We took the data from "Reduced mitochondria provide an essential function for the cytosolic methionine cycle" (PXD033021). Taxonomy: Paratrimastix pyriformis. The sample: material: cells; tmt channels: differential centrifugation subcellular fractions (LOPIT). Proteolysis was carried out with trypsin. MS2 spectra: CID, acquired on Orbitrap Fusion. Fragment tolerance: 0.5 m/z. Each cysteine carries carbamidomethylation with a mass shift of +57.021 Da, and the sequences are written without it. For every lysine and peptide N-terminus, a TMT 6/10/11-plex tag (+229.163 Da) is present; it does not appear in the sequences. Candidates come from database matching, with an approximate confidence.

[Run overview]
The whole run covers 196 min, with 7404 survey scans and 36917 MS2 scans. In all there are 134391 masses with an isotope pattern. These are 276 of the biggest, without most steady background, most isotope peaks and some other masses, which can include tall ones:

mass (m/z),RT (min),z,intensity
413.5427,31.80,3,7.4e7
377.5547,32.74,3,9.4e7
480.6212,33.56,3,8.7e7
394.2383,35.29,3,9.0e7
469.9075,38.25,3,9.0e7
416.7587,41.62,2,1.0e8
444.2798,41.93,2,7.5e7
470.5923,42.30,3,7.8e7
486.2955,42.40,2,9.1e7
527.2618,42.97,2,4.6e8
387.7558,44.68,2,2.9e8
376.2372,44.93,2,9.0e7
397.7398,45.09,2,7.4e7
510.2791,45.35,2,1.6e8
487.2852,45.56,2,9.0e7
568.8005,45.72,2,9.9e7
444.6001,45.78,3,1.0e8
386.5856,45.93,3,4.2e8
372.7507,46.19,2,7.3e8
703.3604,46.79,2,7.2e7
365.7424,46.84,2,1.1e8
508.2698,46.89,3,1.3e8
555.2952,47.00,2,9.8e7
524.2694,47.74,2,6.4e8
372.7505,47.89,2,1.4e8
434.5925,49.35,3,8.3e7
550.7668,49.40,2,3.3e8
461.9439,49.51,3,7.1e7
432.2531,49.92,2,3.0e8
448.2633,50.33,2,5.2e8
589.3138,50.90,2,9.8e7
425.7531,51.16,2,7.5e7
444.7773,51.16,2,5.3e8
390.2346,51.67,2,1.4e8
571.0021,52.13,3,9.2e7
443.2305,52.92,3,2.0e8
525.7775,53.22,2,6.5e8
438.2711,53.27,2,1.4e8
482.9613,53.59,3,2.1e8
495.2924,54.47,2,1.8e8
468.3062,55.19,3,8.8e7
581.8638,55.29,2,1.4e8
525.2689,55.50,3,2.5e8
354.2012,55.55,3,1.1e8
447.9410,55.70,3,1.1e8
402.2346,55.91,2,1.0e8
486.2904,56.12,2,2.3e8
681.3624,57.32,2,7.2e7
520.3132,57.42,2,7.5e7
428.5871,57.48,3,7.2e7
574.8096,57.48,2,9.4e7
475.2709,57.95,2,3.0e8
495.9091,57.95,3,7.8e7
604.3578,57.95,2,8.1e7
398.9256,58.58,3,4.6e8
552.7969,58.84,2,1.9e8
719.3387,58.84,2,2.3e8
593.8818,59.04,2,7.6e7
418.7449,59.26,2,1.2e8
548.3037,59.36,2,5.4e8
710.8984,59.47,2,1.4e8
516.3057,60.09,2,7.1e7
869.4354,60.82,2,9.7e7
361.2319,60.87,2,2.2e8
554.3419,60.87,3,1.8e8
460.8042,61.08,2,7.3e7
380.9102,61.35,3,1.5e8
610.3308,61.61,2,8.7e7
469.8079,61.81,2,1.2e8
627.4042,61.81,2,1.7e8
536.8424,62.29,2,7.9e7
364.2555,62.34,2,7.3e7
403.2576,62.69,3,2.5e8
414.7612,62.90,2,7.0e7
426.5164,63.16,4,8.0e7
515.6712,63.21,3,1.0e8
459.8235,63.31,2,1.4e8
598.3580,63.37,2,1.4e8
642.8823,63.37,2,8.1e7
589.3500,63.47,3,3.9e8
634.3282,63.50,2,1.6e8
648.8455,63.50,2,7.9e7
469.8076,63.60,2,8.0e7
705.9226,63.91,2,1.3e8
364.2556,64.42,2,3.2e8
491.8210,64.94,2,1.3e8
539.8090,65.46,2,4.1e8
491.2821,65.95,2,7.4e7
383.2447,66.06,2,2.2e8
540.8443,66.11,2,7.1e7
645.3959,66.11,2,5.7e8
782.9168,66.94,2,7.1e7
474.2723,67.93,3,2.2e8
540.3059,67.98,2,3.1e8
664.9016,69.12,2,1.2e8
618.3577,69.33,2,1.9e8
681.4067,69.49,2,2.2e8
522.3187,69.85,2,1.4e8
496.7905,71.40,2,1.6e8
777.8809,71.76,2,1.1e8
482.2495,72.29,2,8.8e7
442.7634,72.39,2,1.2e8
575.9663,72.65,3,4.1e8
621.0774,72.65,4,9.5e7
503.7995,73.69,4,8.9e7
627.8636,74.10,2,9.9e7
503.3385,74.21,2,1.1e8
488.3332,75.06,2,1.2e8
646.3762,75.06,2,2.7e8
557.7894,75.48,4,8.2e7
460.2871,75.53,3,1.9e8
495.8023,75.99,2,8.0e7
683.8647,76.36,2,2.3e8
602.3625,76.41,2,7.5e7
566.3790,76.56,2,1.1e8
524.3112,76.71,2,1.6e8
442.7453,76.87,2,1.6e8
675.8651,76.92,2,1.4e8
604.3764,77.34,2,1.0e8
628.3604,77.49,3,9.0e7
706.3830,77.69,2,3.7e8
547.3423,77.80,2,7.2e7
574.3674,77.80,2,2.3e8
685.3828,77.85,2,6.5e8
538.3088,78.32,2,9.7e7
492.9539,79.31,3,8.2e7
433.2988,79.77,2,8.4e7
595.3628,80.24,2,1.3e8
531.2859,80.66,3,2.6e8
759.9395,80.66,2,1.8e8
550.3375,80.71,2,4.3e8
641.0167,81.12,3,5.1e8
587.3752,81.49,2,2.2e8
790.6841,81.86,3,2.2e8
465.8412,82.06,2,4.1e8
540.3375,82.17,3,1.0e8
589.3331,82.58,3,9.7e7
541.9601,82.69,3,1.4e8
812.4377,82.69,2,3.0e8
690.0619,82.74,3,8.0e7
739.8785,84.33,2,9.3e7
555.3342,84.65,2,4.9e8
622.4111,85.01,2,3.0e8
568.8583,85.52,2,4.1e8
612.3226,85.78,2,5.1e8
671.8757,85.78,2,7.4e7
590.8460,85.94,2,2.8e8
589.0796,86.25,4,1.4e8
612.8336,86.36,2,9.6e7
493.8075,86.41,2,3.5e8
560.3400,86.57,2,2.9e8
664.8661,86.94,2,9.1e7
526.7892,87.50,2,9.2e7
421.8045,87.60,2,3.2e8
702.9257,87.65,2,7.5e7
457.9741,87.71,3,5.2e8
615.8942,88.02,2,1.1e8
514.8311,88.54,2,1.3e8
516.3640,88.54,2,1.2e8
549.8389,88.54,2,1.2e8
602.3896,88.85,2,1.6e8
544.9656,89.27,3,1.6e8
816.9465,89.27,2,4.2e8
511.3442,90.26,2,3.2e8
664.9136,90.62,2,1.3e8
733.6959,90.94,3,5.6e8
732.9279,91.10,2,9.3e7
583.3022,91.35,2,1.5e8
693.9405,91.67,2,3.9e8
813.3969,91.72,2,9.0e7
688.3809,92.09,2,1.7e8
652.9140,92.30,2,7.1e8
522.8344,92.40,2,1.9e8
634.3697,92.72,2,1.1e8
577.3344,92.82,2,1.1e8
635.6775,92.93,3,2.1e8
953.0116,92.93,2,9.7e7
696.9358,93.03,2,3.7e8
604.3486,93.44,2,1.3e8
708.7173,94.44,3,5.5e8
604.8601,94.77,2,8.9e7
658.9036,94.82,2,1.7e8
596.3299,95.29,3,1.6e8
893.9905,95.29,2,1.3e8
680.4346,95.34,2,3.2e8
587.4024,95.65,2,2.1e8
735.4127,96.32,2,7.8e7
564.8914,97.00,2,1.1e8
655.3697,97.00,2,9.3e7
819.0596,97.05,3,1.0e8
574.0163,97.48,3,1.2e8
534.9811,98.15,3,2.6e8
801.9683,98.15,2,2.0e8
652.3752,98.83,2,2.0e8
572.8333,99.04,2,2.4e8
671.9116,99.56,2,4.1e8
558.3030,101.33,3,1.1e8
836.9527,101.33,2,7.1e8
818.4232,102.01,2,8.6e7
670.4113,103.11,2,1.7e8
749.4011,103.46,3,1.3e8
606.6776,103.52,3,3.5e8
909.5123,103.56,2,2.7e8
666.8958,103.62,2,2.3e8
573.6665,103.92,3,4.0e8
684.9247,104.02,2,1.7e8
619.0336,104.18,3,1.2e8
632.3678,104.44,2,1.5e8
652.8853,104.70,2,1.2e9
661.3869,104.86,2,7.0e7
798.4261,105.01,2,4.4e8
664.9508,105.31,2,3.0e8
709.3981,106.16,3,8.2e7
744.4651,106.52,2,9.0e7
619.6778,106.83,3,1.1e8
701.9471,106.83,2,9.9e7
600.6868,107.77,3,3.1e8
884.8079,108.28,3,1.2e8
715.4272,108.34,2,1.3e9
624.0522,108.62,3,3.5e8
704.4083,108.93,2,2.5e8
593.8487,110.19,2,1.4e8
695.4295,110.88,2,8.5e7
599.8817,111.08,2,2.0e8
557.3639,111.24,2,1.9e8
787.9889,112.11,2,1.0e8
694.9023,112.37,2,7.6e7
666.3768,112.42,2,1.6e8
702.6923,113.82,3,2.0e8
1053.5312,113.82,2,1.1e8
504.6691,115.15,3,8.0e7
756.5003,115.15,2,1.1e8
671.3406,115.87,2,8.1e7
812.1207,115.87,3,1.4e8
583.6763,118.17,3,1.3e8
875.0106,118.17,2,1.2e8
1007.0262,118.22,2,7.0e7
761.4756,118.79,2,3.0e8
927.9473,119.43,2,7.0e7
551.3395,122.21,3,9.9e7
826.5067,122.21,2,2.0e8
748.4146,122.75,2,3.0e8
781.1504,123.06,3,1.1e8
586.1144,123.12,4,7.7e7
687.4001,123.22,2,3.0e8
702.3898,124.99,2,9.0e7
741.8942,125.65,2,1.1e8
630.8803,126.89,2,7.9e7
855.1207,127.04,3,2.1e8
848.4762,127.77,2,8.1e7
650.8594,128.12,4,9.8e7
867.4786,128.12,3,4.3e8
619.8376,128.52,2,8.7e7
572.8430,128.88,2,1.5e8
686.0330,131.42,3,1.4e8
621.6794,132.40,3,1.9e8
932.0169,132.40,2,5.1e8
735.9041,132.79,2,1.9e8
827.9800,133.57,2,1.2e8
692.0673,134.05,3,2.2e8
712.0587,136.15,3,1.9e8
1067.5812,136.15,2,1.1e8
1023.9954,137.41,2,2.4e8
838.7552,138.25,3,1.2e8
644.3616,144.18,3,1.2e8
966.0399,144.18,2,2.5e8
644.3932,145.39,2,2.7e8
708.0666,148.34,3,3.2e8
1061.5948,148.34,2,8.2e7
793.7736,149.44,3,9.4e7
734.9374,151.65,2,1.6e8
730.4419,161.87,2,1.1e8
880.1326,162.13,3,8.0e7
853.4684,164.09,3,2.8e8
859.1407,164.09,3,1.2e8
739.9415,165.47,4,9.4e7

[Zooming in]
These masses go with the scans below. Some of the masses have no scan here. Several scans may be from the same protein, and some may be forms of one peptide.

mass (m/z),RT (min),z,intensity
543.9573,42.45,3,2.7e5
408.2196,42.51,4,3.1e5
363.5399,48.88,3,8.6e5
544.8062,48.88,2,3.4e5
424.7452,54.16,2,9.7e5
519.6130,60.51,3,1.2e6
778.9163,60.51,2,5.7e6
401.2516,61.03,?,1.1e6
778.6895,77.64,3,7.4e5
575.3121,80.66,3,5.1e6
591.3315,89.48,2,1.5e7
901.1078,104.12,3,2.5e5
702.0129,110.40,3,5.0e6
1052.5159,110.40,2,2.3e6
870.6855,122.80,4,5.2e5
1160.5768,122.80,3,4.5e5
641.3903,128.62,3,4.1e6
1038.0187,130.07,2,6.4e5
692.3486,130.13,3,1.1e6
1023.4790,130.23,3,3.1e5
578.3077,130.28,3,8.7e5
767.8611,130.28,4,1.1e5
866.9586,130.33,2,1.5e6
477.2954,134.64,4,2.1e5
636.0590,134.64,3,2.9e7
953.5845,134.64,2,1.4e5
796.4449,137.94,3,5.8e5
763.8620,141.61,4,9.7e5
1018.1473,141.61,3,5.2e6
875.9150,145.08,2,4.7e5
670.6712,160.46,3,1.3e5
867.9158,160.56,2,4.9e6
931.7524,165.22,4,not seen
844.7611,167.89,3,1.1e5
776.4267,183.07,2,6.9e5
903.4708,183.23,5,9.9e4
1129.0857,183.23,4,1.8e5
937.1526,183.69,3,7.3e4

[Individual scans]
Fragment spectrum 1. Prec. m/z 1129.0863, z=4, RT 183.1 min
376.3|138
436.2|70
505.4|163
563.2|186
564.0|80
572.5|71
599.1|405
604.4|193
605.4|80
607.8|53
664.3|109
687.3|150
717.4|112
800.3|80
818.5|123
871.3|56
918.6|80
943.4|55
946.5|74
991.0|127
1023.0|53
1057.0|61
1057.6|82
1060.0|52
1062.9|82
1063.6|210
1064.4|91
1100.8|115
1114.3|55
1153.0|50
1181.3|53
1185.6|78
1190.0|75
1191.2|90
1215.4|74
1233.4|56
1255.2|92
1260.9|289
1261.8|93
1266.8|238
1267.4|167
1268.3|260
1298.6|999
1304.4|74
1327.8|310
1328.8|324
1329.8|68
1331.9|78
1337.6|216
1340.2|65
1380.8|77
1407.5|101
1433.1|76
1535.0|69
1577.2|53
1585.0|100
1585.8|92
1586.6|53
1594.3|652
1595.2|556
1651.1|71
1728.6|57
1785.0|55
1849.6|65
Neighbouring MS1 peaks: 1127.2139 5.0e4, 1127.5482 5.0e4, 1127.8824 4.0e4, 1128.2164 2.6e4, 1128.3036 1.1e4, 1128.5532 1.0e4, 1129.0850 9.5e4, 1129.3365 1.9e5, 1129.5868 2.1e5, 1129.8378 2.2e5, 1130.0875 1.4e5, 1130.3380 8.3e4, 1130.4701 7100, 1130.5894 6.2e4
Ion assignments: {"y1 +K": 376.3, "y2 +E": 505.4, "y3 +V": 604.4, "y4 +I": 717.4, "y5 +T": 818.5, "y6 +Q": 946.5, "y25^2+": 1594.3, "y25^3+": 1062.9, "y26^3+ +I": 1100.8, "b4": 687.3, "b11": 1327.8, "b11^2+": 664.3, "b14 +PII": 1651.1, "b16^2+ +NA": 918.6, "y25-H2O^2+": 1585.0, "b5 or y5-H2O": 800.3, "y3 M+1": 605.4, "b11 M+1": 1328.8}
Putative IDs:
1. TVQELAANSAIPIINALDDFAHPCQM[Oxidation]LCDLQTIVEK [probable]
Protein: ornithine carbamoyltransferase (PAPYR_1385, A0ABQ8UXT3)

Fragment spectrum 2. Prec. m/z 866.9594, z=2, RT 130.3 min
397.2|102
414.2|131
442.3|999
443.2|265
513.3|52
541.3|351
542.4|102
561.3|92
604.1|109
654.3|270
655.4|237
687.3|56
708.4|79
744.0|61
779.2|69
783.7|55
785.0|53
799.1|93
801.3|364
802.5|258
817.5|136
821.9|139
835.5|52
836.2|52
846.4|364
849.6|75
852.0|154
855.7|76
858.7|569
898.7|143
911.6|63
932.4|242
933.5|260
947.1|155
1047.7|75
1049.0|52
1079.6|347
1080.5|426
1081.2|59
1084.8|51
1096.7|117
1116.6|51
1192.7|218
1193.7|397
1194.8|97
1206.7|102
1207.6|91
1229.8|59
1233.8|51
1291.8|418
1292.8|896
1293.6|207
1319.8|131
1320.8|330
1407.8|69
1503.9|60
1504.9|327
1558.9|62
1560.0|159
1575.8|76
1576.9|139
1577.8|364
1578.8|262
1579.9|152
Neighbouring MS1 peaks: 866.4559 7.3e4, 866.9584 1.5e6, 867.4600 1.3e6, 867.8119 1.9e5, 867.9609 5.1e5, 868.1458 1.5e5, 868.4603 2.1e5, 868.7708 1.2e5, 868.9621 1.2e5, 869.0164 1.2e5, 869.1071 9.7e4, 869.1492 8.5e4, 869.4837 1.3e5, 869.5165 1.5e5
Ion assignments: {"y6": 687.3, "y7 +N": 801.3, "y9 +FM": 1079.6, "y10 +I": 1192.7, "y11 +V": 1291.8, "b2 +PD": 442.3, "b3 +V": 541.3, "b4 +I": 654.3, "b8": 1206.7, "b9 +L": 1319.8, "b12 +PAA": 1558.9, "y4-NH3": 397.2, "a3": 513.3, "y4 or a2": 414.2, "y8 or b6": 932.4, "b2 M+1": 443.2, "b3 M+1": 542.4, "b8 M+1": 1207.6}
Putative IDs:
1. PDVIFMNCLPAAR [confident]
Protein: ornithine carbamoyltransferase (PAPYR_1385, A0ABQ8UXT3)

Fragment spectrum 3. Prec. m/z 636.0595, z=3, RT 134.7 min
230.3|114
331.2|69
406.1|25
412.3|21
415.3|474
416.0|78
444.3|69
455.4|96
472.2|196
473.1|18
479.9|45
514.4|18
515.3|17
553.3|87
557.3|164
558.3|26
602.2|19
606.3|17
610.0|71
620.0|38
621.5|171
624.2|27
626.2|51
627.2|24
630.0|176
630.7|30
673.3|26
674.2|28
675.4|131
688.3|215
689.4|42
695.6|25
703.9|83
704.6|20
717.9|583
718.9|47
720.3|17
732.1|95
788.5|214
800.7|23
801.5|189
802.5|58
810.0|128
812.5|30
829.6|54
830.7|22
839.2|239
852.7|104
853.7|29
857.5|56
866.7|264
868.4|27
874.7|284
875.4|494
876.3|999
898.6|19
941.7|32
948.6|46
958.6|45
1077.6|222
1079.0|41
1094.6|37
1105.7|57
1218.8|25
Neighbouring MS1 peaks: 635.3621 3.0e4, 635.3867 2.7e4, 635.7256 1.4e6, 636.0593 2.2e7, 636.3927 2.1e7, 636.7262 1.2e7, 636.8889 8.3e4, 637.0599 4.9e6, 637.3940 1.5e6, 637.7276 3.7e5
Ion assignments: {"y4": 472.2, "y5 +K": 829.6, "y5^2+": 415.3, "y6 +E": 958.6, "y6^2+": 479.9, "y7 +F": 1105.7, "y7^2+": 553.3, "y8 +L": 1218.8, "y8^2+": 610.0, "y9^2+ +M": 675.4, "y10^2+ +L": 732.1, "y11^2+ +L": 788.5, "b1 +T": 331.2, "b2 +L": 444.3, "b3 +L": 557.3, "b4 +M": 688.3, "b5 +L": 801.5, "b6 +F": 948.6, "b7 +E": 1077.6, "b8^2+ +K": 717.9, "b10^2+ +PS": 810.0, "b11^2+ +L": 866.7, "y5-NH3": 812.5, "b11-H2O^2+": 857.5, "precursor-H2O^3+": 630.0, "y4 M+1": 473.1, "b3 M+1": 558.3, "b4 M+1": 689.4, "b5 M+1": 802.5, "y5 M+1": 830.7}
Putative IDs:
1. TLLMLFEKPSLR [confident]
Protein: ornithine carbamoyltransferase (PAPYR_1385, A0ABQ8UXT3)

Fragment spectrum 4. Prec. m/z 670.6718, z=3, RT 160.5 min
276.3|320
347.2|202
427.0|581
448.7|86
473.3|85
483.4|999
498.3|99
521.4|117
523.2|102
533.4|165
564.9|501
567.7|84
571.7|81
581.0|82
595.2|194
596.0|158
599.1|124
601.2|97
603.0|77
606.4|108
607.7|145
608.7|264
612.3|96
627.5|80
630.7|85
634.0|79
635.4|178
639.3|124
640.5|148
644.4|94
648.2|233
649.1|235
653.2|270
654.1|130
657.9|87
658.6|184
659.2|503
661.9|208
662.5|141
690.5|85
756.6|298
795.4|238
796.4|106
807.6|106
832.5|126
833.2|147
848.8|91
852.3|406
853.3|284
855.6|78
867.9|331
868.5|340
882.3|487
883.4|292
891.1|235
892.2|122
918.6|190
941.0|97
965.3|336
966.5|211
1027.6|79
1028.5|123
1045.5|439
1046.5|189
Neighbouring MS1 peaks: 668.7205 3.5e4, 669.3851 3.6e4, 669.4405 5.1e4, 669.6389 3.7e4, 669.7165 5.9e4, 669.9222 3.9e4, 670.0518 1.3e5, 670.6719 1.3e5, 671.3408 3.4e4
Ion assignments: {"y2 +TR": 276.3, "y3 +A": 347.2, "y4 +W": 533.4, "y5 +D": 648.2, "y6 +F": 795.4, "y7 +S": 882.3, "y8 +Y": 1045.5, "y8^2+": 523.2, "y10^2+ +EL": 644.4, "b3 +FAF": 595.2, "b5 +QE": 852.3, "b6 +L": 965.3, "b6^2+": 483.4, "b7^2+ +Y": 564.9, "b11^2+": 832.5, "b12^2+ +A": 867.9, "b13^2+ +T": 918.6, "y6 M+1": 796.4, "b5 M+1": 853.3, "y7 M+1": 883.4, "b6 M+1": 966.5, "y8 M+1": 1046.5}
Putative IDs:
1. FAFQELYSFDWATR [confident]
Protein: Maltase 1 (PAPYR_929, A0ABQ8UY51)

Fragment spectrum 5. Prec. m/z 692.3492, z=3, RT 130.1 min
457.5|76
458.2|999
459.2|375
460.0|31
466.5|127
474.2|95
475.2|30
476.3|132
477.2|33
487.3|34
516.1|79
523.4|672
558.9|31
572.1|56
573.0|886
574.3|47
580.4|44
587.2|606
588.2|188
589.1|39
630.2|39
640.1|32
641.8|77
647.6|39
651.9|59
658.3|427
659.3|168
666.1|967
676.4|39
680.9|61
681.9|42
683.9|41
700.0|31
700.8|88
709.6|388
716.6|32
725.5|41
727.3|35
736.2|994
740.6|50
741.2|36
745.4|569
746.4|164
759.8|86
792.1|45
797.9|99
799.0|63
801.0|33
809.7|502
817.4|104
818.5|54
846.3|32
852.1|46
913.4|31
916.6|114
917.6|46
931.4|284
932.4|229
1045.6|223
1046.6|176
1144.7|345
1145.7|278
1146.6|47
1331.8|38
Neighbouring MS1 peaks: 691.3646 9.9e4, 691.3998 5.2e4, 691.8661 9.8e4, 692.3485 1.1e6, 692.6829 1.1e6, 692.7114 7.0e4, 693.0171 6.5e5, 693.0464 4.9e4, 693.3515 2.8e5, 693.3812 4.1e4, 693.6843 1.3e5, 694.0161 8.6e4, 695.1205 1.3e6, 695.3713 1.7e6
Ion assignments: {"y4": 458.2, "y5 +E": 587.2, "y6 +A": 658.3, "y7 +S": 745.4, "y8 +W": 931.4, "y8^2+": 466.5, "y10^2+ +EV": 580.4, "b2 +FV": 476.3, "b5 +PDE": 817.4, "b6 +V": 916.6, "b7 +E": 1045.6, "b7^2+": 523.4, "b8 +V": 1144.7, "b8^2+": 573.0, "b9^2+ +W": 666.1, "b10^2+ +S": 709.6, "b12^2+ +AE": 809.7, "y7-H2O": 727.3, "y8-H2O": 913.4, "b11-H2O^2+": 736.2, "b10-H2O^2+ or b10-NH3^2+": 700.8, "y4 M+1": 459.2, "b2 M+1": 477.2, "y5 M+1": 588.2, "y6 M+1": 659.3, "y7 M+1": 746.4, "b5 M+1": 818.5, "b6 M+1": 917.6, "b7 M+1": 1046.6, "b8 M+1": 1145.7}
Putative IDs:
1. FVPDEVEVWSAEPADR [confident]
Protein: Zinc finger protein (PAPYR_435, A0ABQ8UVP6)

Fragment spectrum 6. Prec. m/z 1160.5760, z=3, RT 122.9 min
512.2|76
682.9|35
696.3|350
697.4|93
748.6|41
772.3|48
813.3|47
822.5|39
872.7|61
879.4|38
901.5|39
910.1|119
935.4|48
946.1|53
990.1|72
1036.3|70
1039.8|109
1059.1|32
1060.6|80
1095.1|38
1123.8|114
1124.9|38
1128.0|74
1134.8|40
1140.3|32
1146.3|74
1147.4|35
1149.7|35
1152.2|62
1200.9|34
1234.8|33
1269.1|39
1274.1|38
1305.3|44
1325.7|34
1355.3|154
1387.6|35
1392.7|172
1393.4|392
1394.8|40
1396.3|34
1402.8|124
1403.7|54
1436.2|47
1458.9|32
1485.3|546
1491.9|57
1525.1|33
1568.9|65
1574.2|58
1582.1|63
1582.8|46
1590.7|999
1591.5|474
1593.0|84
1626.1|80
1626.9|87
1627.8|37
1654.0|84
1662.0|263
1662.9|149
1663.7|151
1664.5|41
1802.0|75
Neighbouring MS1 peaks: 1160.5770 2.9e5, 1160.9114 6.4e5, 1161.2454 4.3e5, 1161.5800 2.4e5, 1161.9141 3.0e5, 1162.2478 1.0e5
Ion assignments: {"y6": 696.3, "y9 +PQD": 1036.3, "y11 +PT": 1234.8, "y13 +PA": 1402.8, "y16^2+ +PYR": 910.1, "y19^2+ +QVA": 1059.1, "y20^2+ +W": 1152.2, "y24^2+": 1436.2, "y27^3+ +PNP": 1060.6, "b3 +APN": 512.2, "b5 +PY": 772.3, "b6 +Y": 935.4, "b10": 1491.9, "b12 +VA": 1662.0, "b15^2+ +PYR": 1039.8, "b17^2+ +PA": 1123.8, "b22^2+": 1392.7, "b11 or y27^2+": 1590.7, "y6 M+1": 697.4, "y13 M+1": 1403.7, "b12 M+1": 1662.9}
Putative IDs:
1. APNPYYNQWQVAPYRPAPTPQDMATAFR [confident]
Protein: Fucosyltransferase (PAPYR_7480, A0ABQ8UEJ2)

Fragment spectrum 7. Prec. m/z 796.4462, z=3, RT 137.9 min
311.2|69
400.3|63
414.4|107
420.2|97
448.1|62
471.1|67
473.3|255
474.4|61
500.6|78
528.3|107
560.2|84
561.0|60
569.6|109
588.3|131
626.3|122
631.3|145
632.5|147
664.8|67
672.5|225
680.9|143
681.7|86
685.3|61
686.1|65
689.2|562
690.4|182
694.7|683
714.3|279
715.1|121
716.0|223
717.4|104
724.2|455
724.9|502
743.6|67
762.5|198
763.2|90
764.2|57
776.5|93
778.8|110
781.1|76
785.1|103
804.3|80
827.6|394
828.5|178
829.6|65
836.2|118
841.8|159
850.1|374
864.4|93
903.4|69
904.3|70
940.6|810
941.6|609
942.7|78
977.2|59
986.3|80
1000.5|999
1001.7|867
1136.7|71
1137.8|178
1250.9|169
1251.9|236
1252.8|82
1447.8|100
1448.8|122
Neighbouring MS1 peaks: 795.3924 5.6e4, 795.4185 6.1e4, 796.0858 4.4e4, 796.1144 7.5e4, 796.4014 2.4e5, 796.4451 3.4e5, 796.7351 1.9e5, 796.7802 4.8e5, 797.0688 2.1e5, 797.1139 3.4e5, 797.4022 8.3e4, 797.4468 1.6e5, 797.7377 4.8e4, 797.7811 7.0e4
Ion assignments: {"y5": 632.5, "y6 +G": 689.2, "y7 +D": 804.3, "y8 +V": 903.4, "y9 +P": 1000.5, "y10 +H": 1137.8, "y10^2+": 569.6, "y11 +N": 1251.9, "y13 +PV": 1447.8, "y13^2+": 724.2, "y14^2+ +L": 781.1, "b2 +VA": 400.3, "b3 +Q": 528.3, "b4 +W": 714.3, "b5 +L": 827.6, "b5^2+": 414.4, "b6 +L": 940.6, "b8 +PV": 1136.7, "b9 +N": 1250.9, "b10^2+ +H": 694.7, "b13^2+ +PVD": 850.1, "y6-NH3": 672.5, "y11^2+ or b9^2+": 626.3, "b5 M+1": 828.5, "b6 M+1": 941.6, "y11 M+1": 1252.8}
Putative IDs:
1. VAQWLLPVNHPVDGLTGWR [confident]
Protein: Palmitoyltransferase (PAPYR_3061, A0ABQ8UTD1)

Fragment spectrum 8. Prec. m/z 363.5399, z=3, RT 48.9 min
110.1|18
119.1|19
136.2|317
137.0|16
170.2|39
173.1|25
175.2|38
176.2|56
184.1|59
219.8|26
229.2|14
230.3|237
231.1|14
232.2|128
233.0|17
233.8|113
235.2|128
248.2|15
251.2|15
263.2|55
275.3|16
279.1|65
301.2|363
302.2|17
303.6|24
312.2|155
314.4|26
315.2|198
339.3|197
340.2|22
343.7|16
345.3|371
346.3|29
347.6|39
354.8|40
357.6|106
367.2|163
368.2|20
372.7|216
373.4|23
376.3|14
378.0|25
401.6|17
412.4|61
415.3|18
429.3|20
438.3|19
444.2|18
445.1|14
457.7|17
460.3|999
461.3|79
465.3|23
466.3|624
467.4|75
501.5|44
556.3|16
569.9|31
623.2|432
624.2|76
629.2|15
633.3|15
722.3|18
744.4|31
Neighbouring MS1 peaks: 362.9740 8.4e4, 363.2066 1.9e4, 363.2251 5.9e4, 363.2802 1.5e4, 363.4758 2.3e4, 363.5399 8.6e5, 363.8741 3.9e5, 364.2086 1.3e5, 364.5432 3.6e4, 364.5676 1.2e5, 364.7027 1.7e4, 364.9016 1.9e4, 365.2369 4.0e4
Ion assignments: {"y1 +R": 175.2, "y2 +G": 232.2, "y3 +L": 345.3, "y4 +D": 460.3, "y5 +Y": 623.2, "y5^2+": 312.2, "b1 +H": 367.2, "b1^2+": 184.1, "b2 +V": 466.3, "b2^2+": 233.8, "b3^2+ +Y": 315.2, "b4 +D": 744.4, "b4^2+": 372.7, "b5^2+ +L": 429.3, "a1": 339.3, "precursor-H2O^3+": 357.6, "Imm-Y": 136.2, "b1 M+1": 368.2, "y4 M+1": 461.3, "b2 M+1": 467.4, "y5 M+1": 624.2}
Putative IDs:
1. HVYDLGR [confident]
Protein: Palmitoyltransferase (PAPYR_3061, A0ABQ8UTD1)

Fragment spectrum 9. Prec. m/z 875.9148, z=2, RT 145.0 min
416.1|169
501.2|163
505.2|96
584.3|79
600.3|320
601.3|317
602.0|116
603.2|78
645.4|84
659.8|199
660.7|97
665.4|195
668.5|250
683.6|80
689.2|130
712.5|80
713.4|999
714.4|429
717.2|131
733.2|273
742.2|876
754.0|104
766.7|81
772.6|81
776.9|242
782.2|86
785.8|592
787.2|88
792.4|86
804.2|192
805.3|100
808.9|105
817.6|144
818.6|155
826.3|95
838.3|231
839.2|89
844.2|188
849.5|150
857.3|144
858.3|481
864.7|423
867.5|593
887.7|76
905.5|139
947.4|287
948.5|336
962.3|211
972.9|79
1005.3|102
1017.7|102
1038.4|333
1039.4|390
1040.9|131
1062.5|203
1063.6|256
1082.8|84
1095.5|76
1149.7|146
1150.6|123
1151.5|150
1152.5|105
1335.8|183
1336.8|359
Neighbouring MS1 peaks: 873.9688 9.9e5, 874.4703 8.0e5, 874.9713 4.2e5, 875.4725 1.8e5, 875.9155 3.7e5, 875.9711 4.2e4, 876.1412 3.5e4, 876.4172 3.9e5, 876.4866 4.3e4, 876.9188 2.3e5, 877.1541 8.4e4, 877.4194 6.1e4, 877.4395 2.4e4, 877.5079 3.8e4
Ion assignments: {"y3 +M[Oxidation]SY": 416.1, "y4 +W": 602.0, "y5 +S": 689.2, "y6 +D": 804.2, "y8 +YA": 1038.4, "y9 +I": 1151.5, "b3 +GVD": 501.2, "b4 +V": 600.3, "b5 +I": 713.4, "b7 +YA": 947.4, "b8 +D": 1062.5, "y4-H2O": 584.3, "y7-H2O": 857.3, "b6-H2O": 858.3, "b5 M+1": 714.4, "y6 M+1": 805.3, "y9 M+1": 1152.5}
Putative IDs:
1. GVDVIYADSWM[Oxidation]SY [confident]
Protein: ornithine carbamoyltransferase (PAPYR_1385, A0ABQ8UXT3)

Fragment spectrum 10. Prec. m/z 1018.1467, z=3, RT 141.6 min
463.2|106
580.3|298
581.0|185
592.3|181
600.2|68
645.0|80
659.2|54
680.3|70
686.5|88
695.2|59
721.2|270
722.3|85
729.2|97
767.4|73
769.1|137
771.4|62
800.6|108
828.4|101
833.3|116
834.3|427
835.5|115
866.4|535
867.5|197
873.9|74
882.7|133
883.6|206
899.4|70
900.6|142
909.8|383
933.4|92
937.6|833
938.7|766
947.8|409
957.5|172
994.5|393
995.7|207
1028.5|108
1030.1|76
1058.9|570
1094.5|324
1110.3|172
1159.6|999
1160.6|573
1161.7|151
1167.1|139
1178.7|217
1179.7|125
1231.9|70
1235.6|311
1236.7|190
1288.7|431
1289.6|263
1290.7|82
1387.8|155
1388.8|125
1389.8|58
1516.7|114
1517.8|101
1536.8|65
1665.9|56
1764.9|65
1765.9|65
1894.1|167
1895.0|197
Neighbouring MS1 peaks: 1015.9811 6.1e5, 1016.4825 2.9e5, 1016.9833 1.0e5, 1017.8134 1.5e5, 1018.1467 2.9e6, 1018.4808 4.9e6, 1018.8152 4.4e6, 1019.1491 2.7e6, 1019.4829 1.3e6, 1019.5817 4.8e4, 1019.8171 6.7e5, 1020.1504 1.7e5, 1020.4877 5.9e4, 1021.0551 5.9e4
Ion assignments: {"y3 +CQR": 463.2, "y4 +E": 592.3, "y5 +E": 721.2, "y6 +L": 834.3, "y7 +V": 933.4, "y9 +PE": 1159.6, "y9^2+": 580.3, "y10 +E": 1288.7, "y10^2+": 645.0, "y11 +V": 1387.8, "y12 +E": 1516.7, "y15^2+ +PGF": 909.8, "y18^2+ +PSG": 1030.1, "y19^2+ +G": 1058.9, "b4": 680.3, "b5 +S": 767.4, "b6 +V": 866.4, "b7 +A": 937.6, "b8 +G": 994.5, "b11 +PSG": 1235.6, "b14 +PGF": 1536.8, "b14^2+": 769.1, "b15 +E": 1665.9, "b15^2+": 833.3, "b16 +V": 1764.9, "b17 +E": 1894.1, "b17^2+": 947.8, "b20^2+ +PEV": 1110.3, "y15-H2O^2+": 900.6, "b13-H2O^2+": 686.5, "b16-H2O^2+": 873.9, "y5 M+1": 722.3, "y6 M+1": 835.5, "b6 M+1": 867.5, "b8 M+1": 995.7, "y9 M+1": 1160.6, "b11 M+1": 1236.7, "y10 M+1": 1289.6, "y11 M+1": 1388.8, "y12 M+1": 1517.8, "b16 M+1": 1765.9, "b17 M+1": 1895.0}
Putative IDs:
1. GFDMSVAGPSGPGFEVEPEVLEECQR [confident]
Protein: ornithine carbamoyltransferase (PAPYR_1385, A0ABQ8UXT3)

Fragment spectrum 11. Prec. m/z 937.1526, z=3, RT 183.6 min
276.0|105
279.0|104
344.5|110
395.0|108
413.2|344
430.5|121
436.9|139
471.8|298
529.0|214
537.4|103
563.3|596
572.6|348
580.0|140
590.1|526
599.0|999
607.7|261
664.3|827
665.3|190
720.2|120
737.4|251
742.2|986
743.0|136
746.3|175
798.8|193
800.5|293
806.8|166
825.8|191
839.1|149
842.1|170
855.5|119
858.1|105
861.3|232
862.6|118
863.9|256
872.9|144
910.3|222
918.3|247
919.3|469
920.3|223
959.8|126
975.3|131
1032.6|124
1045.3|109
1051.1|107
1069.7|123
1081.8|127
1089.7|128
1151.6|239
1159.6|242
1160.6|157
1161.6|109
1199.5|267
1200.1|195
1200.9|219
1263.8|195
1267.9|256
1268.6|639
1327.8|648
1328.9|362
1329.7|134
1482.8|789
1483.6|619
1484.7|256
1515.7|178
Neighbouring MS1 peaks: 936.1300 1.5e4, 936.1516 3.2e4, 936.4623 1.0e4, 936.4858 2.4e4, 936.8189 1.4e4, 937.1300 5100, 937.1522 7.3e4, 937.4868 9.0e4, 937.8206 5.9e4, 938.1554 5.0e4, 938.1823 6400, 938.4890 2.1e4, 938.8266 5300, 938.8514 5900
Against scan 1, this peptide measures about 1703.88 Da lighter. Recurring here: scan 1's b11 and b11^2+. Moved by the same mass, divided by the ion's charge: scan 1's y25^2+ to 742.2 (y13^2+ here).
Ion assignments: {"y2 +PC": 276.0, "y3 +H": 413.2, "y6 +DFA": 746.3, "y7 +D": 861.3, "y10 +NAL": 1159.6, "y13 +PII": 1482.8, "y13^2+": 742.2, "y14^2+ +I": 798.8, "b5": 800.5, "b8^2+ +AAN": 529.0, "b11 +SAI": 1327.8, "b11^2+": 664.3, "b17^2+": 975.3, "b18^2+ +D": 1032.6, "b21^2+ +DFA": 1199.5, "b22^2+ +H": 1267.9, "y10 M+1": 1160.6, "b11 M+1": 1328.9, "y13 M+1": 1483.6}
Putative IDs:
1. TVQELAANSAIPIINALDDFAHPC [probable]
Protein: ornithine carbamoyltransferase (PAPYR_1385, A0ABQ8UXT3)

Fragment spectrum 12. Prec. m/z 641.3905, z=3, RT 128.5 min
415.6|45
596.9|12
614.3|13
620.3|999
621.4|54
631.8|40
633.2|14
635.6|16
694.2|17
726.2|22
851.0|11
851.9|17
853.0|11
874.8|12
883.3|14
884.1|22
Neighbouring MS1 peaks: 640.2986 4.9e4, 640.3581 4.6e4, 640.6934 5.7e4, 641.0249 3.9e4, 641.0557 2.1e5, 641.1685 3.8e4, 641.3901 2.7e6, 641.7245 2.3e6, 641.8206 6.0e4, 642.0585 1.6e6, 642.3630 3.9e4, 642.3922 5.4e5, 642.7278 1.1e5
Ion assignments: {"y5^2+": 415.6, "b8^2+": 726.2}
Putative IDs:
1. TLLM[Oxidation]LFEKPSLR [probable]
Protein: ornithine carbamoyltransferase (PAPYR_1385, A0ABQ8UXT3)

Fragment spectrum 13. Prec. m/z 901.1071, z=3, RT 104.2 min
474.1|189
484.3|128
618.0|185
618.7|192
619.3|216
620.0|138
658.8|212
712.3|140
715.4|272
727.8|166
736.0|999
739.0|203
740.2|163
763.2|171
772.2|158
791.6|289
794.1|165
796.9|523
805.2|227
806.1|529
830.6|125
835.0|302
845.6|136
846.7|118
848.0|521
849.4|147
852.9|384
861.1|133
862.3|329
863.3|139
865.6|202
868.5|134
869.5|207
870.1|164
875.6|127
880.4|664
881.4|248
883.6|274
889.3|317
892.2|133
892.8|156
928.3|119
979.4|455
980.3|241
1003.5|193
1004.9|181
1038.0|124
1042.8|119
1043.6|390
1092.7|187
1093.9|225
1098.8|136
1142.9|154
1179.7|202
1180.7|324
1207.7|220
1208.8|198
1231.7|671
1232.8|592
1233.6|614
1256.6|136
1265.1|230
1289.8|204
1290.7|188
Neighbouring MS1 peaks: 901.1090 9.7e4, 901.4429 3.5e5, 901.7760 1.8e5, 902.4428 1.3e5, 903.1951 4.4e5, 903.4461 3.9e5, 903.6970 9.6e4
Ion assignments: {"y7": 880.4, "y8 +V": 979.4, "y10 +SI": 1179.7, "y11^2+ +H": 658.8, "y13^2+ +GP": 736.0, "y17^2+": 928.3, "b8": 1003.5, "b10 +ID": 1231.7, "b15^2+": 862.3, "b18^2+ +VFD": 1042.8, "b15-H2O^2+": 852.9, "y21^2+ or b20^2+": 1142.9, "y7 M+1": 881.4, "y8 M+1": 980.3, "b10 M+1": 1232.8}
Putative IDs:
1. GMEQTAGVIDGPHSIVFDQ[Deamidated]AENR [possible]
2. GMEQTAGVIDGPHSIVFDQAEN[Deamidated]R [possible]
Protein: ornithine carbamoyltransferase (PAPYR_1385, A0ABQ8UXT3)

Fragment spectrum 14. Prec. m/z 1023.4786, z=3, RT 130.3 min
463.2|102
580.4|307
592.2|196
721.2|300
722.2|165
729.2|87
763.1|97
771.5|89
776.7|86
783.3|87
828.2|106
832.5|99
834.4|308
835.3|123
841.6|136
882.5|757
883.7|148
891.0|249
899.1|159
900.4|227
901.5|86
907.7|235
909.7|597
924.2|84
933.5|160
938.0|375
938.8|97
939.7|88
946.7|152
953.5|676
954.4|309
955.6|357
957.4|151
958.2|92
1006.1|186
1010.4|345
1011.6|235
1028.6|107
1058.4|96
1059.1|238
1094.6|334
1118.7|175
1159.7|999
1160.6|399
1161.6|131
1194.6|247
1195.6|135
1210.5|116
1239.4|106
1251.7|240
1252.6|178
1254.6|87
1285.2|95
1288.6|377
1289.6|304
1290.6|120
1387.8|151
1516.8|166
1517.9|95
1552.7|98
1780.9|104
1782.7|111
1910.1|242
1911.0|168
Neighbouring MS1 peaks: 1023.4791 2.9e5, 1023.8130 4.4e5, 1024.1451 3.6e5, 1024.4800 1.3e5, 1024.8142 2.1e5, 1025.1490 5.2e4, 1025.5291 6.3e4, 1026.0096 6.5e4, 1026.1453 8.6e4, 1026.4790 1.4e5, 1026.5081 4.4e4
Against scan 10, the neutral mass is about 16.00 Da heavier. The peaks in common include that scan's y6, y7, y9, y9^2+, y10, y11, y12 and y15^2+. Moved by the same mass: scan 10's b5 to 783.3, b6 to 882.5, b7 to 953.5, b8 to 1010.4, b11 to 1251.7.
Ion assignments: {"y3 +CQR": 463.2, "y4 +E": 592.2, "y5 +E": 721.2, "y6 +L": 834.4, "y7 +V": 933.5, "y9 +PE": 1159.7, "y9^2+": 580.4, "y10 +E": 1288.6, "y11 +V": 1387.8, "y12 +E": 1516.8, "y15^2+ +PGF": 909.7, "y16^2+ +G": 938.0, "y19^2+ +GPS": 1058.4, "b5": 783.3, "b6 +V": 882.5, "b7 +A": 953.5, "b8 +G": 1010.4, "b10 +PS": 1194.6, "b11 +G": 1251.7, "b14 +PGF": 1552.7, "b15^2+ +E": 841.6, "b16 +V": 1780.9, "b16^2+": 891.0, "b17 +E": 1910.1, "b17^2+": 955.6, "b22^2+": 1239.4, "b17-H2O^2+": 946.7, "y13^2+ or b15-H2O^2+": 832.5, "y5 M+1": 722.2, "y6 M+1": 835.3, "b6 M+1": 883.7, "b7 M+1": 954.4, "b8 M+1": 1011.6, "y9 M+1": 1160.6, "b10 M+1": 1195.6, "b11 M+1": 1252.6, "y10 M+1": 1289.6, "y12 M+1": 1517.9, "b17 M+1": 1911.0}
Putative IDs:
1. GFDM[Oxidation]SVAGPSGPGFEVEPEVLEECQR [confident]
Protein: ornithine carbamoyltransferase (PAPYR_1385, A0ABQ8UXT3)

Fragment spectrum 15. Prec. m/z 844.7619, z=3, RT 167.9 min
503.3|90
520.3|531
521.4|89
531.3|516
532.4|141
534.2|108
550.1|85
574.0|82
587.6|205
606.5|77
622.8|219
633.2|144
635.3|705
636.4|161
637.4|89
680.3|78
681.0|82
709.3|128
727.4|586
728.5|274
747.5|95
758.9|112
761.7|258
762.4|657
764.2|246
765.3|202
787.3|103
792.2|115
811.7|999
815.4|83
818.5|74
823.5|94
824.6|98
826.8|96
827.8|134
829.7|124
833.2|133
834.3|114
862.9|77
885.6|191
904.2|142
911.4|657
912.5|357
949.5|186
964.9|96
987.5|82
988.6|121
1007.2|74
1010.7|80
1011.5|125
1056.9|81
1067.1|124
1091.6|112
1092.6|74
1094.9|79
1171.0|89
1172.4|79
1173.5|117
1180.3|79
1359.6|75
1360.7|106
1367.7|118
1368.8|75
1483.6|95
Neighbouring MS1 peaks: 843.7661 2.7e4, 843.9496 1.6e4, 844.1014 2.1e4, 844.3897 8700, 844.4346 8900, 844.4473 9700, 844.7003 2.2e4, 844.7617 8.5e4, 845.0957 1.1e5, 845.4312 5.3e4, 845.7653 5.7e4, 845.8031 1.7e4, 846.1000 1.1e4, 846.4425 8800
Ion assignments: {"y4": 520.3, "y5 +D": 635.3, "y7 +FE": 911.4, "b3 +STI": 531.3, "b5 +PV": 727.4, "b6 +P": 824.6, "b7 +Y": 987.5, "b9^2+ +WA": 622.8, "b11^2+ +DY": 762.4, "b12^2+ +V": 811.7, "b14^2+ +FE": 949.5, "b15^2+ +D": 1007.2, "a3": 503.3, "y9^2+ or b8^2+": 587.6, "y9 or b8": 1173.5, "y4 M+1": 521.4, "b3 M+1": 532.4, "y5 M+1": 636.4, "b5 M+1": 728.5, "y7 M+1": 912.5}
Putative IDs:
1. STIPVPYWADYVFEDPTFR [confident]
Protein: Fucosyltransferase (PAPYR_7480, A0ABQ8UEJ2)

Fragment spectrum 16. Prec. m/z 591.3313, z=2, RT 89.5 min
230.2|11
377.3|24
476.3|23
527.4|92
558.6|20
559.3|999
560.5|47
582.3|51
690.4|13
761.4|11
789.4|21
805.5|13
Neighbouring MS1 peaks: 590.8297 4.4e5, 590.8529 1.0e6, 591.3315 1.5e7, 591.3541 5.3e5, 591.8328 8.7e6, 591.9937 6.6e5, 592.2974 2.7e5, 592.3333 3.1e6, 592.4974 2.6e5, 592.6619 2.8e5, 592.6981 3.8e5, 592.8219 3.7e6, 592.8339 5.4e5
Ion assignments: {"y7": 805.5, "b1 +F": 377.3, "b2 +V": 476.3, "b4 +DV": 690.4, "b5 +V": 789.4, "precursor-H2O^2+": 582.3}
Putative IDs:
1. FVDVVM[Oxidation]AR [probable]
Protein: ornithine carbamoyltransferase (PAPYR_1385, A0ABQ8UXT3)

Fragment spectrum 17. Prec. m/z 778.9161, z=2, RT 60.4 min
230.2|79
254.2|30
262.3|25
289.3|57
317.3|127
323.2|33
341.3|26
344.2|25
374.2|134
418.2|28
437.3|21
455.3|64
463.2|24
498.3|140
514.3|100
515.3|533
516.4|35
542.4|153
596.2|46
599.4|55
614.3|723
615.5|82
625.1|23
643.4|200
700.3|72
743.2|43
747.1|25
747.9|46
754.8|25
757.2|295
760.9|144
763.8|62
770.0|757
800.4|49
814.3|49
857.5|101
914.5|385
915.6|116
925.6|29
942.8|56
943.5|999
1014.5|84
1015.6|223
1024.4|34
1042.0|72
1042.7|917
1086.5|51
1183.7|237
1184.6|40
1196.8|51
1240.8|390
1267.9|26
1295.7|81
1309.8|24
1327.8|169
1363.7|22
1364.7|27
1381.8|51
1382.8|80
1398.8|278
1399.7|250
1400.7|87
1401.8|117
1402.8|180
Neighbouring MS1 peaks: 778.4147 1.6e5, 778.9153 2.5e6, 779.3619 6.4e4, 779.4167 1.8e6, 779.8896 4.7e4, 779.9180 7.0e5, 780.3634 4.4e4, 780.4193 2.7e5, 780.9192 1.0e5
Ion assignments: {"y2 +SR": 262.3, "y4 +GV": 418.2, "y5 +P": 515.3, "y6 +V": 614.3, "y8 +GE": 800.4, "y9 +G": 857.5, "y10 +G": 914.5, "y11 +T": 1015.6, "y12 +A": 1086.5, "y13 +P": 1183.7, "y14 +G": 1240.8, "b1 +S": 317.3, "b2 +G": 374.2, "b4 +PA": 542.4, "b5 +T": 643.4, "b6 +G": 700.3, "b7 +G": 757.2, "b8 +G": 814.3, "b9 +E": 943.5, "b10 +V": 1042.7, "b12 +PG": 1196.8, "b13 +V": 1295.7, "b14 +S": 1382.8, "y3-NH3": 344.2, "y5-NH3": 498.3, "b9-H2O": 925.6, "b10-H2O": 1024.4, "b14-H2O": 1364.7, "a1": 289.3, "a4": 514.3, "a10": 1014.5, "precursor-H2O^2+": 770.0, "y5 M+1": 516.4, "y10 M+1": 915.6, "y13 M+1": 1184.6}
Putative IDs:
1. SGPATGGGEVPGVSR [confident]
Protein: Fucosyltransferase (PAPYR_7480, A0ABQ8UEJ2)

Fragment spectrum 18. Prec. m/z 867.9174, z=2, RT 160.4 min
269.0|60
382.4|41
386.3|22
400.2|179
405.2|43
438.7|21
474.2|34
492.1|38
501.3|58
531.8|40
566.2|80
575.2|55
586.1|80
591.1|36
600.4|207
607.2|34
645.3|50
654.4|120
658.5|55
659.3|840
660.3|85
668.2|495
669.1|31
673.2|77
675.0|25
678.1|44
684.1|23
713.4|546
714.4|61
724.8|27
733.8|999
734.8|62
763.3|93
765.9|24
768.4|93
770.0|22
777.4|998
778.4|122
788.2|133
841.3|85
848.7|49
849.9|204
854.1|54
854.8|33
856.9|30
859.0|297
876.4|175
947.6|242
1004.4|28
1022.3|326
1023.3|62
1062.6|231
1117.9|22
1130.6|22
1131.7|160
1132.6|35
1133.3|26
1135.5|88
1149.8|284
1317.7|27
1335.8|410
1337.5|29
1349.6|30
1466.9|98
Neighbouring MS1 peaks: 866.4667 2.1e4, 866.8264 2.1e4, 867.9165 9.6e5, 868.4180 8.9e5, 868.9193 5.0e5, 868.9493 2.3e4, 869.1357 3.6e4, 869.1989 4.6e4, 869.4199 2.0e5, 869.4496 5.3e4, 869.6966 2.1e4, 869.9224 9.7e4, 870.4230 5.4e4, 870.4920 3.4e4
Relative to scan 9, the neutral mass is about 15.99 Da lighter. Shared peaks include that scan's b3, b4, b5, b7 and b8. Moved by the same mass: that scan's y3 to 400.2, y4 to 586.1, y5 to 673.2, y6 to 788.2, y8 to 1022.3.
Ion assignments: {"y2 +SY": 269.0, "y3 +M": 400.2, "y4 +W": 586.1, "y5 +S": 673.2, "y6 +D": 788.2, "y8 +YA": 1022.3, "y9 +I": 1135.5, "y11 +DV": 1349.6, "b2 +GV": 386.3, "b3 +D": 501.3, "b4 +V": 600.4, "b5 +I": 713.4, "b6 +Y": 876.4, "b7 +A": 947.6, "b8 +D": 1062.6, "b9 +S": 1149.8, "b10 +W": 1335.8, "b11 +M": 1466.9, "y7-H2O": 841.3, "y8-H2O": 1004.4, "b9-H2O": 1131.7, "b10-H2O": 1317.7, "precursor-H2O^2+": 859.0, "b5 M+1": 714.4, "y8 M+1": 1023.3, "b9-H2O M+1": 1132.6}
Putative IDs:
1. GVDVIYADSWMSY [confident]
Protein: ornithine carbamoyltransferase (PAPYR_1385, A0ABQ8UXT3)

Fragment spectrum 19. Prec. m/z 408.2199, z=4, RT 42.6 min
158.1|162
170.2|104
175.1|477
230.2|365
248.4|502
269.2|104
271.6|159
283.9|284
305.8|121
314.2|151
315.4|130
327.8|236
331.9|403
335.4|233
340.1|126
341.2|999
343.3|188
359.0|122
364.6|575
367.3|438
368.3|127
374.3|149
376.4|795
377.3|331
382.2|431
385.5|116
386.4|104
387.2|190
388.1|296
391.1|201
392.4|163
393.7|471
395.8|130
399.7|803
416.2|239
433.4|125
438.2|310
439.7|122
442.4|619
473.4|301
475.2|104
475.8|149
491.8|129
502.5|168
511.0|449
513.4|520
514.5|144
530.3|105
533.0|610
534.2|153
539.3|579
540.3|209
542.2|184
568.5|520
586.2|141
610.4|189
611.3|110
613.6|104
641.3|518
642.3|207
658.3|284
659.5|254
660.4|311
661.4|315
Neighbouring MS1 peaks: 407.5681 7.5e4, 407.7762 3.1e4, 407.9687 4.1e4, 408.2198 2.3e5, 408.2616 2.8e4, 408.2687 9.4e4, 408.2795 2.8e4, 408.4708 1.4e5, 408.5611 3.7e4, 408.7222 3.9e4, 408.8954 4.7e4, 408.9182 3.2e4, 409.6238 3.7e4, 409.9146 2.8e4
Ion assignments: {"y1 +K": 376.4, "y2 +Y": 539.3, "y3 +A": 610.4, "y7^2+": 533.0, "y8^2+ +A": 568.5, "b1 +H": 367.3, "b2^2+ +Q": 248.4, "b3^2+ +A": 283.9, "b6^2+ +DAM": 442.4, "b7^2+ +H": 511.0, "b4^2+ or b7^3+": 341.2, "b1 M+1": 368.3, "y2 M+1": 540.3}
Putative IDs:
1. HQADAMHAYK [confident]
Protein: Vacuolar-processing enzyme (PAPYR_4863, A0ABQ8UKG9)

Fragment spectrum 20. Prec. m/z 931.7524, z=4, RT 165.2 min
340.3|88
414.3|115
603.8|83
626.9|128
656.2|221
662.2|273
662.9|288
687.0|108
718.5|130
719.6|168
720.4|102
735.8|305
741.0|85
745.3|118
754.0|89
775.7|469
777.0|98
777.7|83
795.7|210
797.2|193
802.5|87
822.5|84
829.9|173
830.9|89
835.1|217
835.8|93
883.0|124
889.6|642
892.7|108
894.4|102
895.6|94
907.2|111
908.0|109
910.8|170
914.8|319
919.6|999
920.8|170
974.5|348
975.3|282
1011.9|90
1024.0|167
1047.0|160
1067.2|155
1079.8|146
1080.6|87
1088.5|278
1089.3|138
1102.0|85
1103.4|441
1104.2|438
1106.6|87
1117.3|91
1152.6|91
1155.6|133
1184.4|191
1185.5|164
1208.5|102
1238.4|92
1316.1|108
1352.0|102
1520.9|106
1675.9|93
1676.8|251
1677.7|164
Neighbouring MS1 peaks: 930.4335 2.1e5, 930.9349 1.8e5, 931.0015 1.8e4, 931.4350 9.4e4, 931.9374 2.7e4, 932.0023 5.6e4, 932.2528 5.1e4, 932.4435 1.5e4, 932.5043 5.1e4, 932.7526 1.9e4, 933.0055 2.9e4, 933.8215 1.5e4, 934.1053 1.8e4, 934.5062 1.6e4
Ion assignments: {"y4": 414.3, "y10": 1208.5, "y15^2+": 974.5, "y16^2+ +V": 1024.0, "y17^2+ +Q": 1088.5, "b11^2+": 775.7, "b15^2+": 1103.4, "b7-NH3": 1106.6}
Putative IDs:
1. FM[Oxidation]PFQINEALLQVAKPDVIFM[Oxidation]NCLPAAR [probable]
Protein: ornithine carbamoyltransferase (PAPYR_1385, A0ABQ8UXT3)

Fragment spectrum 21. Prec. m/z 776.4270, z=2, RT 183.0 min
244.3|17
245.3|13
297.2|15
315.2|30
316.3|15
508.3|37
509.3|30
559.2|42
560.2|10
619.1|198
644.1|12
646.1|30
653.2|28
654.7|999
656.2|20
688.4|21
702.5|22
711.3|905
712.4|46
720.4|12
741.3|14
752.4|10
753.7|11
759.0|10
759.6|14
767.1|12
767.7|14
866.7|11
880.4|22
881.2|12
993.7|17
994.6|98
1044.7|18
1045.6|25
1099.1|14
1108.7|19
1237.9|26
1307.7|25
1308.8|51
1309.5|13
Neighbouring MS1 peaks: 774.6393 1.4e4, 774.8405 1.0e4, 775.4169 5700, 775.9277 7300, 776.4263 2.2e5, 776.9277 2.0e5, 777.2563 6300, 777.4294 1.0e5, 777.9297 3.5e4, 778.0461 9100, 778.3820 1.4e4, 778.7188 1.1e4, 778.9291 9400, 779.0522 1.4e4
Ion assignments: {"y5": 559.2, "b2 +FM": 508.3, "b5 +PFQ": 880.4, "b8^2+ +INE": 619.1, "b9 +A": 1307.7, "y5 M+1": 560.2}
Putative IDs:
1. FMPFQINEALL [confident]
Protein: ornithine carbamoyltransferase (PAPYR_1385, A0ABQ8UXT3)

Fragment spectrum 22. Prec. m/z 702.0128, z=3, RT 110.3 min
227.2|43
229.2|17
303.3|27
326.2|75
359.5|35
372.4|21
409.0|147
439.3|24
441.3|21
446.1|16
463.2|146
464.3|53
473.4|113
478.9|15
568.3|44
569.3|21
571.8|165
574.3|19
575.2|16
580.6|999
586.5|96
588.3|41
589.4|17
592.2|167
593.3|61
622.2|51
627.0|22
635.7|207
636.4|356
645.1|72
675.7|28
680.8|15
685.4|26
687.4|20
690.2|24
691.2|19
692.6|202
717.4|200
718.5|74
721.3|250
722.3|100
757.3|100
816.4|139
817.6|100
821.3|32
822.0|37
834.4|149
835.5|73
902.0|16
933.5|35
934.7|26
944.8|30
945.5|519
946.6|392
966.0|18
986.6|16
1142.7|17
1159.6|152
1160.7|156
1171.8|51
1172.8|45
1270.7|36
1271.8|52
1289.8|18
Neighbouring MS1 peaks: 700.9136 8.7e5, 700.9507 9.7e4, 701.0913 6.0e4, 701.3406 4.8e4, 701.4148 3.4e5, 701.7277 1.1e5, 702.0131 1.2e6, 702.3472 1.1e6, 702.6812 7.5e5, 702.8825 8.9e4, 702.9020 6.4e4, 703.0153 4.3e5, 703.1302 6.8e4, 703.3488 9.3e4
Compared with scan 10, the neutral mass is about 948.40 Da lighter. Recurring here: scan 10's y3, y4, y5, y6, y7, y9 and y9^2+. Shifted by that mass, divided by the ion's charge: scan 10's b14 to 588.3 (b4 here), b15 to 717.4 (b5 here), b17 to 945.5 (b7 here), b17^2+ to 473.4 (b7^2+ here).
Ion assignments: {"y2 +QR": 303.3, "y3 +C": 463.2, "y4 +E": 592.2, "y5 +E": 721.3, "y6 +L": 834.4, "y7 +V": 933.5, "y9 +PE": 1159.6, "y9^2+": 580.6, "b3 +GPG": 441.3, "b4 +F": 588.3, "b5 +E": 717.4, "b7 +VE": 945.5, "b7^2+": 473.4, "b9^2+ +PE": 586.5, "b10 +V": 1270.7, "b11^2+ +L": 692.6, "b12^2+ +E": 757.3, "b13^2+ +E": 821.3, "y11-H2O^2+": 685.4, "b10-H2O^2+": 627.0, "b10^2+ or y10-H2O^2+": 635.7, "b6 or y6-H2O": 816.4, "y3 M+1": 464.3, "b4 M+1": 589.4, "y4 M+1": 593.3, "b5 M+1": 718.5, "y5 M+1": 722.3, "y6 M+1": 835.5, "y7 M+1": 934.7, "b7 M+1": 946.6}
Putative IDs:
1. GPGFEVEPEVLEECQR [confident]
Protein: ornithine carbamoyltransferase (PAPYR_1385, A0ABQ8UXT3)

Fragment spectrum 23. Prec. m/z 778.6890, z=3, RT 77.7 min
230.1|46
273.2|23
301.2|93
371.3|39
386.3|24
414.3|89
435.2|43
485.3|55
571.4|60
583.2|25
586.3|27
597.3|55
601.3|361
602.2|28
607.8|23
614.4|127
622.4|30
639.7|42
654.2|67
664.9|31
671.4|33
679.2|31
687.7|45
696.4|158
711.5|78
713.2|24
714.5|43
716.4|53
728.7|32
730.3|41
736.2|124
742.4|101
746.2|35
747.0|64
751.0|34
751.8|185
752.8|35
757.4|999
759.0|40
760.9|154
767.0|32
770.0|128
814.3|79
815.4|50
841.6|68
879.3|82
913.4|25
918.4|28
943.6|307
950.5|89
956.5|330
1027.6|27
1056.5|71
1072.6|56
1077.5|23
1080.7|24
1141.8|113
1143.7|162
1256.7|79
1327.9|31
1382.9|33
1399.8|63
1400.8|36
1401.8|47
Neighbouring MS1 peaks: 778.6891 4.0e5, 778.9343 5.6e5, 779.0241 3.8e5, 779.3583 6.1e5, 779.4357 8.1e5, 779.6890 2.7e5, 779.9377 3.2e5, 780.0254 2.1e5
Ion assignments: {"y3 +LM[Oxidation]R": 435.2, "y8": 1027.6, "y9 +N": 1141.8, "y9^2+": 571.4, "b6": 943.6, "b7 +L": 1056.5, "b8^2+ +H": 597.3, "b10^2+ +NN": 711.5, "b11^2+ +V": 760.9, "b14^2+ +TYD": 950.5, "b16^2+ +LM[Oxidation]": 1080.7, "y11^2+ or y5-NH3": 696.4}
Putative IDs:
1. M[Oxidation]AYCGDLHNNVTYDLM[Oxidation]R [confident]
Protein: ornithine carbamoyltransferase (PAPYR_1385, A0ABQ8UXT3)

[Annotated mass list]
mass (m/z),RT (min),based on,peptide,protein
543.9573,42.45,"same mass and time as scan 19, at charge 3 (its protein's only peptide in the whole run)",HQADAMHAYK,Vacuolar-processing enzyme (A0ABQ8UKG9) (rests on one peptide)
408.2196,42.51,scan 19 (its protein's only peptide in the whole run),HQADAMHAYK,Vacuolar-processing enzyme (A0ABQ8UKG9) (rests on one peptide)
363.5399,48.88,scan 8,HVYDLGR,Palmitoyltransferase (A0ABQ8UTD1)
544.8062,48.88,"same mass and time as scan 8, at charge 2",HVYDLGR,Palmitoyltransferase (A0ABQ8UTD1)
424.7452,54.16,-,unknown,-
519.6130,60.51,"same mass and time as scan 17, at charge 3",SGPATGGGEVPGVSR,Fucosyltransferase (A0ABQ8UEJ2)
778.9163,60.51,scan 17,SGPATGGGEVPGVSR,Fucosyltransferase (A0ABQ8UEJ2)
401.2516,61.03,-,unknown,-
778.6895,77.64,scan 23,M[Oxidation]AYCGDLHNNVTYDLM[Oxidation]R,ornithine carbamoyltransferase (A0ABQ8UXT3)
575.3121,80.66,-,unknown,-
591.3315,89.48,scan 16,FVDVVM[Oxidation]AR,ornithine carbamoyltransferase (A0ABQ8UXT3)
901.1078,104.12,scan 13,GMEQTAGVIDGPHSIVFDQ[Deamidated]AENR (site uncertain),ornithine carbamoyltransferase (A0ABQ8UXT3)
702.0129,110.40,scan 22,GPGFEVEPEVLEECQR,ornithine carbamoyltransferase (A0ABQ8UXT3)
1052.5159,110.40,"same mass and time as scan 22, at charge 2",GPGFEVEPEVLEECQR,ornithine carbamoyltransferase (A0ABQ8UXT3)
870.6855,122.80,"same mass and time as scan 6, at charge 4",APNPYYNQWQVAPYRPAPTPQDMATAFR,Fucosyltransferase (A0ABQ8UEJ2)
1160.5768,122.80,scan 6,APNPYYNQWQVAPYRPAPTPQDMATAFR,Fucosyltransferase (A0ABQ8UEJ2)
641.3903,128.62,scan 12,TLLM[Oxidation]LFEKPSLR,ornithine carbamoyltransferase (A0ABQ8UXT3)
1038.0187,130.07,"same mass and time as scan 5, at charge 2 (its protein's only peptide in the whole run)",FVPDEVEVWSAEPADR,Zinc finger protein (A0ABQ8UVP6) (rests on one peptide)
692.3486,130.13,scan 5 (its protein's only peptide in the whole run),FVPDEVEVWSAEPADR,Zinc finger protein (A0ABQ8UVP6) (rests on one peptide)
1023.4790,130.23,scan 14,GFDM[Oxidation]SVAGPSGPGFEVEPEVLEECQR,ornithine carbamoyltransferase (A0ABQ8UXT3)
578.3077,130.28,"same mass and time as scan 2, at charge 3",PDVIFMNCLPAAR,ornithine carbamoyltransferase (A0ABQ8UXT3)
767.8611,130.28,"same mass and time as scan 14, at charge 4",GFDM[Oxidation]SVAGPSGPGFEVEPEVLEECQR,ornithine carbamoyltransferase (A0ABQ8UXT3)
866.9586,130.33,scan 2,PDVIFMNCLPAAR,ornithine carbamoyltransferase (A0ABQ8UXT3)
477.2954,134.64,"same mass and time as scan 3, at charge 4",TLLMLFEKPSLR,ornithine carbamoyltransferase (A0ABQ8UXT3)
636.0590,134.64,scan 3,TLLMLFEKPSLR,ornithine carbamoyltransferase (A0ABQ8UXT3)
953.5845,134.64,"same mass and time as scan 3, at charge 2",TLLMLFEKPSLR,ornithine carbamoyltransferase (A0ABQ8UXT3)
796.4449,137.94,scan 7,VAQWLLPVNHPVDGLTGWR,Palmitoyltransferase (A0ABQ8UTD1)
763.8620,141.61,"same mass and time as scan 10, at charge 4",GFDMSVAGPSGPGFEVEPEVLEECQR,ornithine carbamoyltransferase (A0ABQ8UXT3)
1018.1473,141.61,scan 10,GFDMSVAGPSGPGFEVEPEVLEECQR,ornithine carbamoyltransferase (A0ABQ8UXT3)
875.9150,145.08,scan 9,GVDVIYADSWM[Oxidation]SY,ornithine carbamoyltransferase (A0ABQ8UXT3)
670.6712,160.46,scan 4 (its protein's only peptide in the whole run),FAFQELYSFDWATR,Maltase 1 (A0ABQ8UY51) (rests on one peptide)
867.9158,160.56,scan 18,GVDVIYADSWMSY,ornithine carbamoyltransferase (A0ABQ8UXT3)
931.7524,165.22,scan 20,FM[Oxidation]PFQINEALLQVAKPDVIFM[Oxidation]NCLPAAR,ornithine carbamoyltransferase (A0ABQ8UXT3)
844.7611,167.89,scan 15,STIPVPYWADYVFEDPTFR,Fucosyltransferase (A0ABQ8UEJ2)
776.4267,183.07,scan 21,FMPFQINEALL,ornithine carbamoyltransferase (A0ABQ8UXT3)
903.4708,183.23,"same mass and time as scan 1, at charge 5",TVQELAANSAIPIINALDDFAHPCQM[Oxidation]LCDLQTIVEK,ornithine carbamoyltransferase (A0ABQ8UXT3)
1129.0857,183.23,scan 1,TVQELAANSAIPIINALDDFAHPCQM[Oxidation]LCDLQTIVEK,ornithine carbamoyltransferase (A0ABQ8UXT3)
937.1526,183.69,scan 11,TVQELAANSAIPIINALDDFAHPC,ornithine carbamoyltransferase (A0ABQ8UXT3)

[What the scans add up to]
- Scans 1, 2, 3, 9, 10, 11, 12, 13, 14, 16, 18, 20, 21, 22 and 23: 12 peptides of ornithine carbamoyltransferase (PAPYR_1385, A0ABQ8UXT3). These scans cover residues 41-52, 94-101, 107-142, 151-167, 173-198, 219-231 and 245-295 of its 313 residues.
- Scans 6, 15 and 17: 3 peptides of Fucosyltransferase (PAPYR_7480, A0ABQ8UEJ2). These scans cover residues 193-220, 239-253 and 352-370 of its 532 residues.
- Scans 7 and 8: 2 peptides of Palmitoyltransferase (PAPYR_3061, A0ABQ8UTD1). These scans cover residues 243-249 and 261-279 of its 342 residues.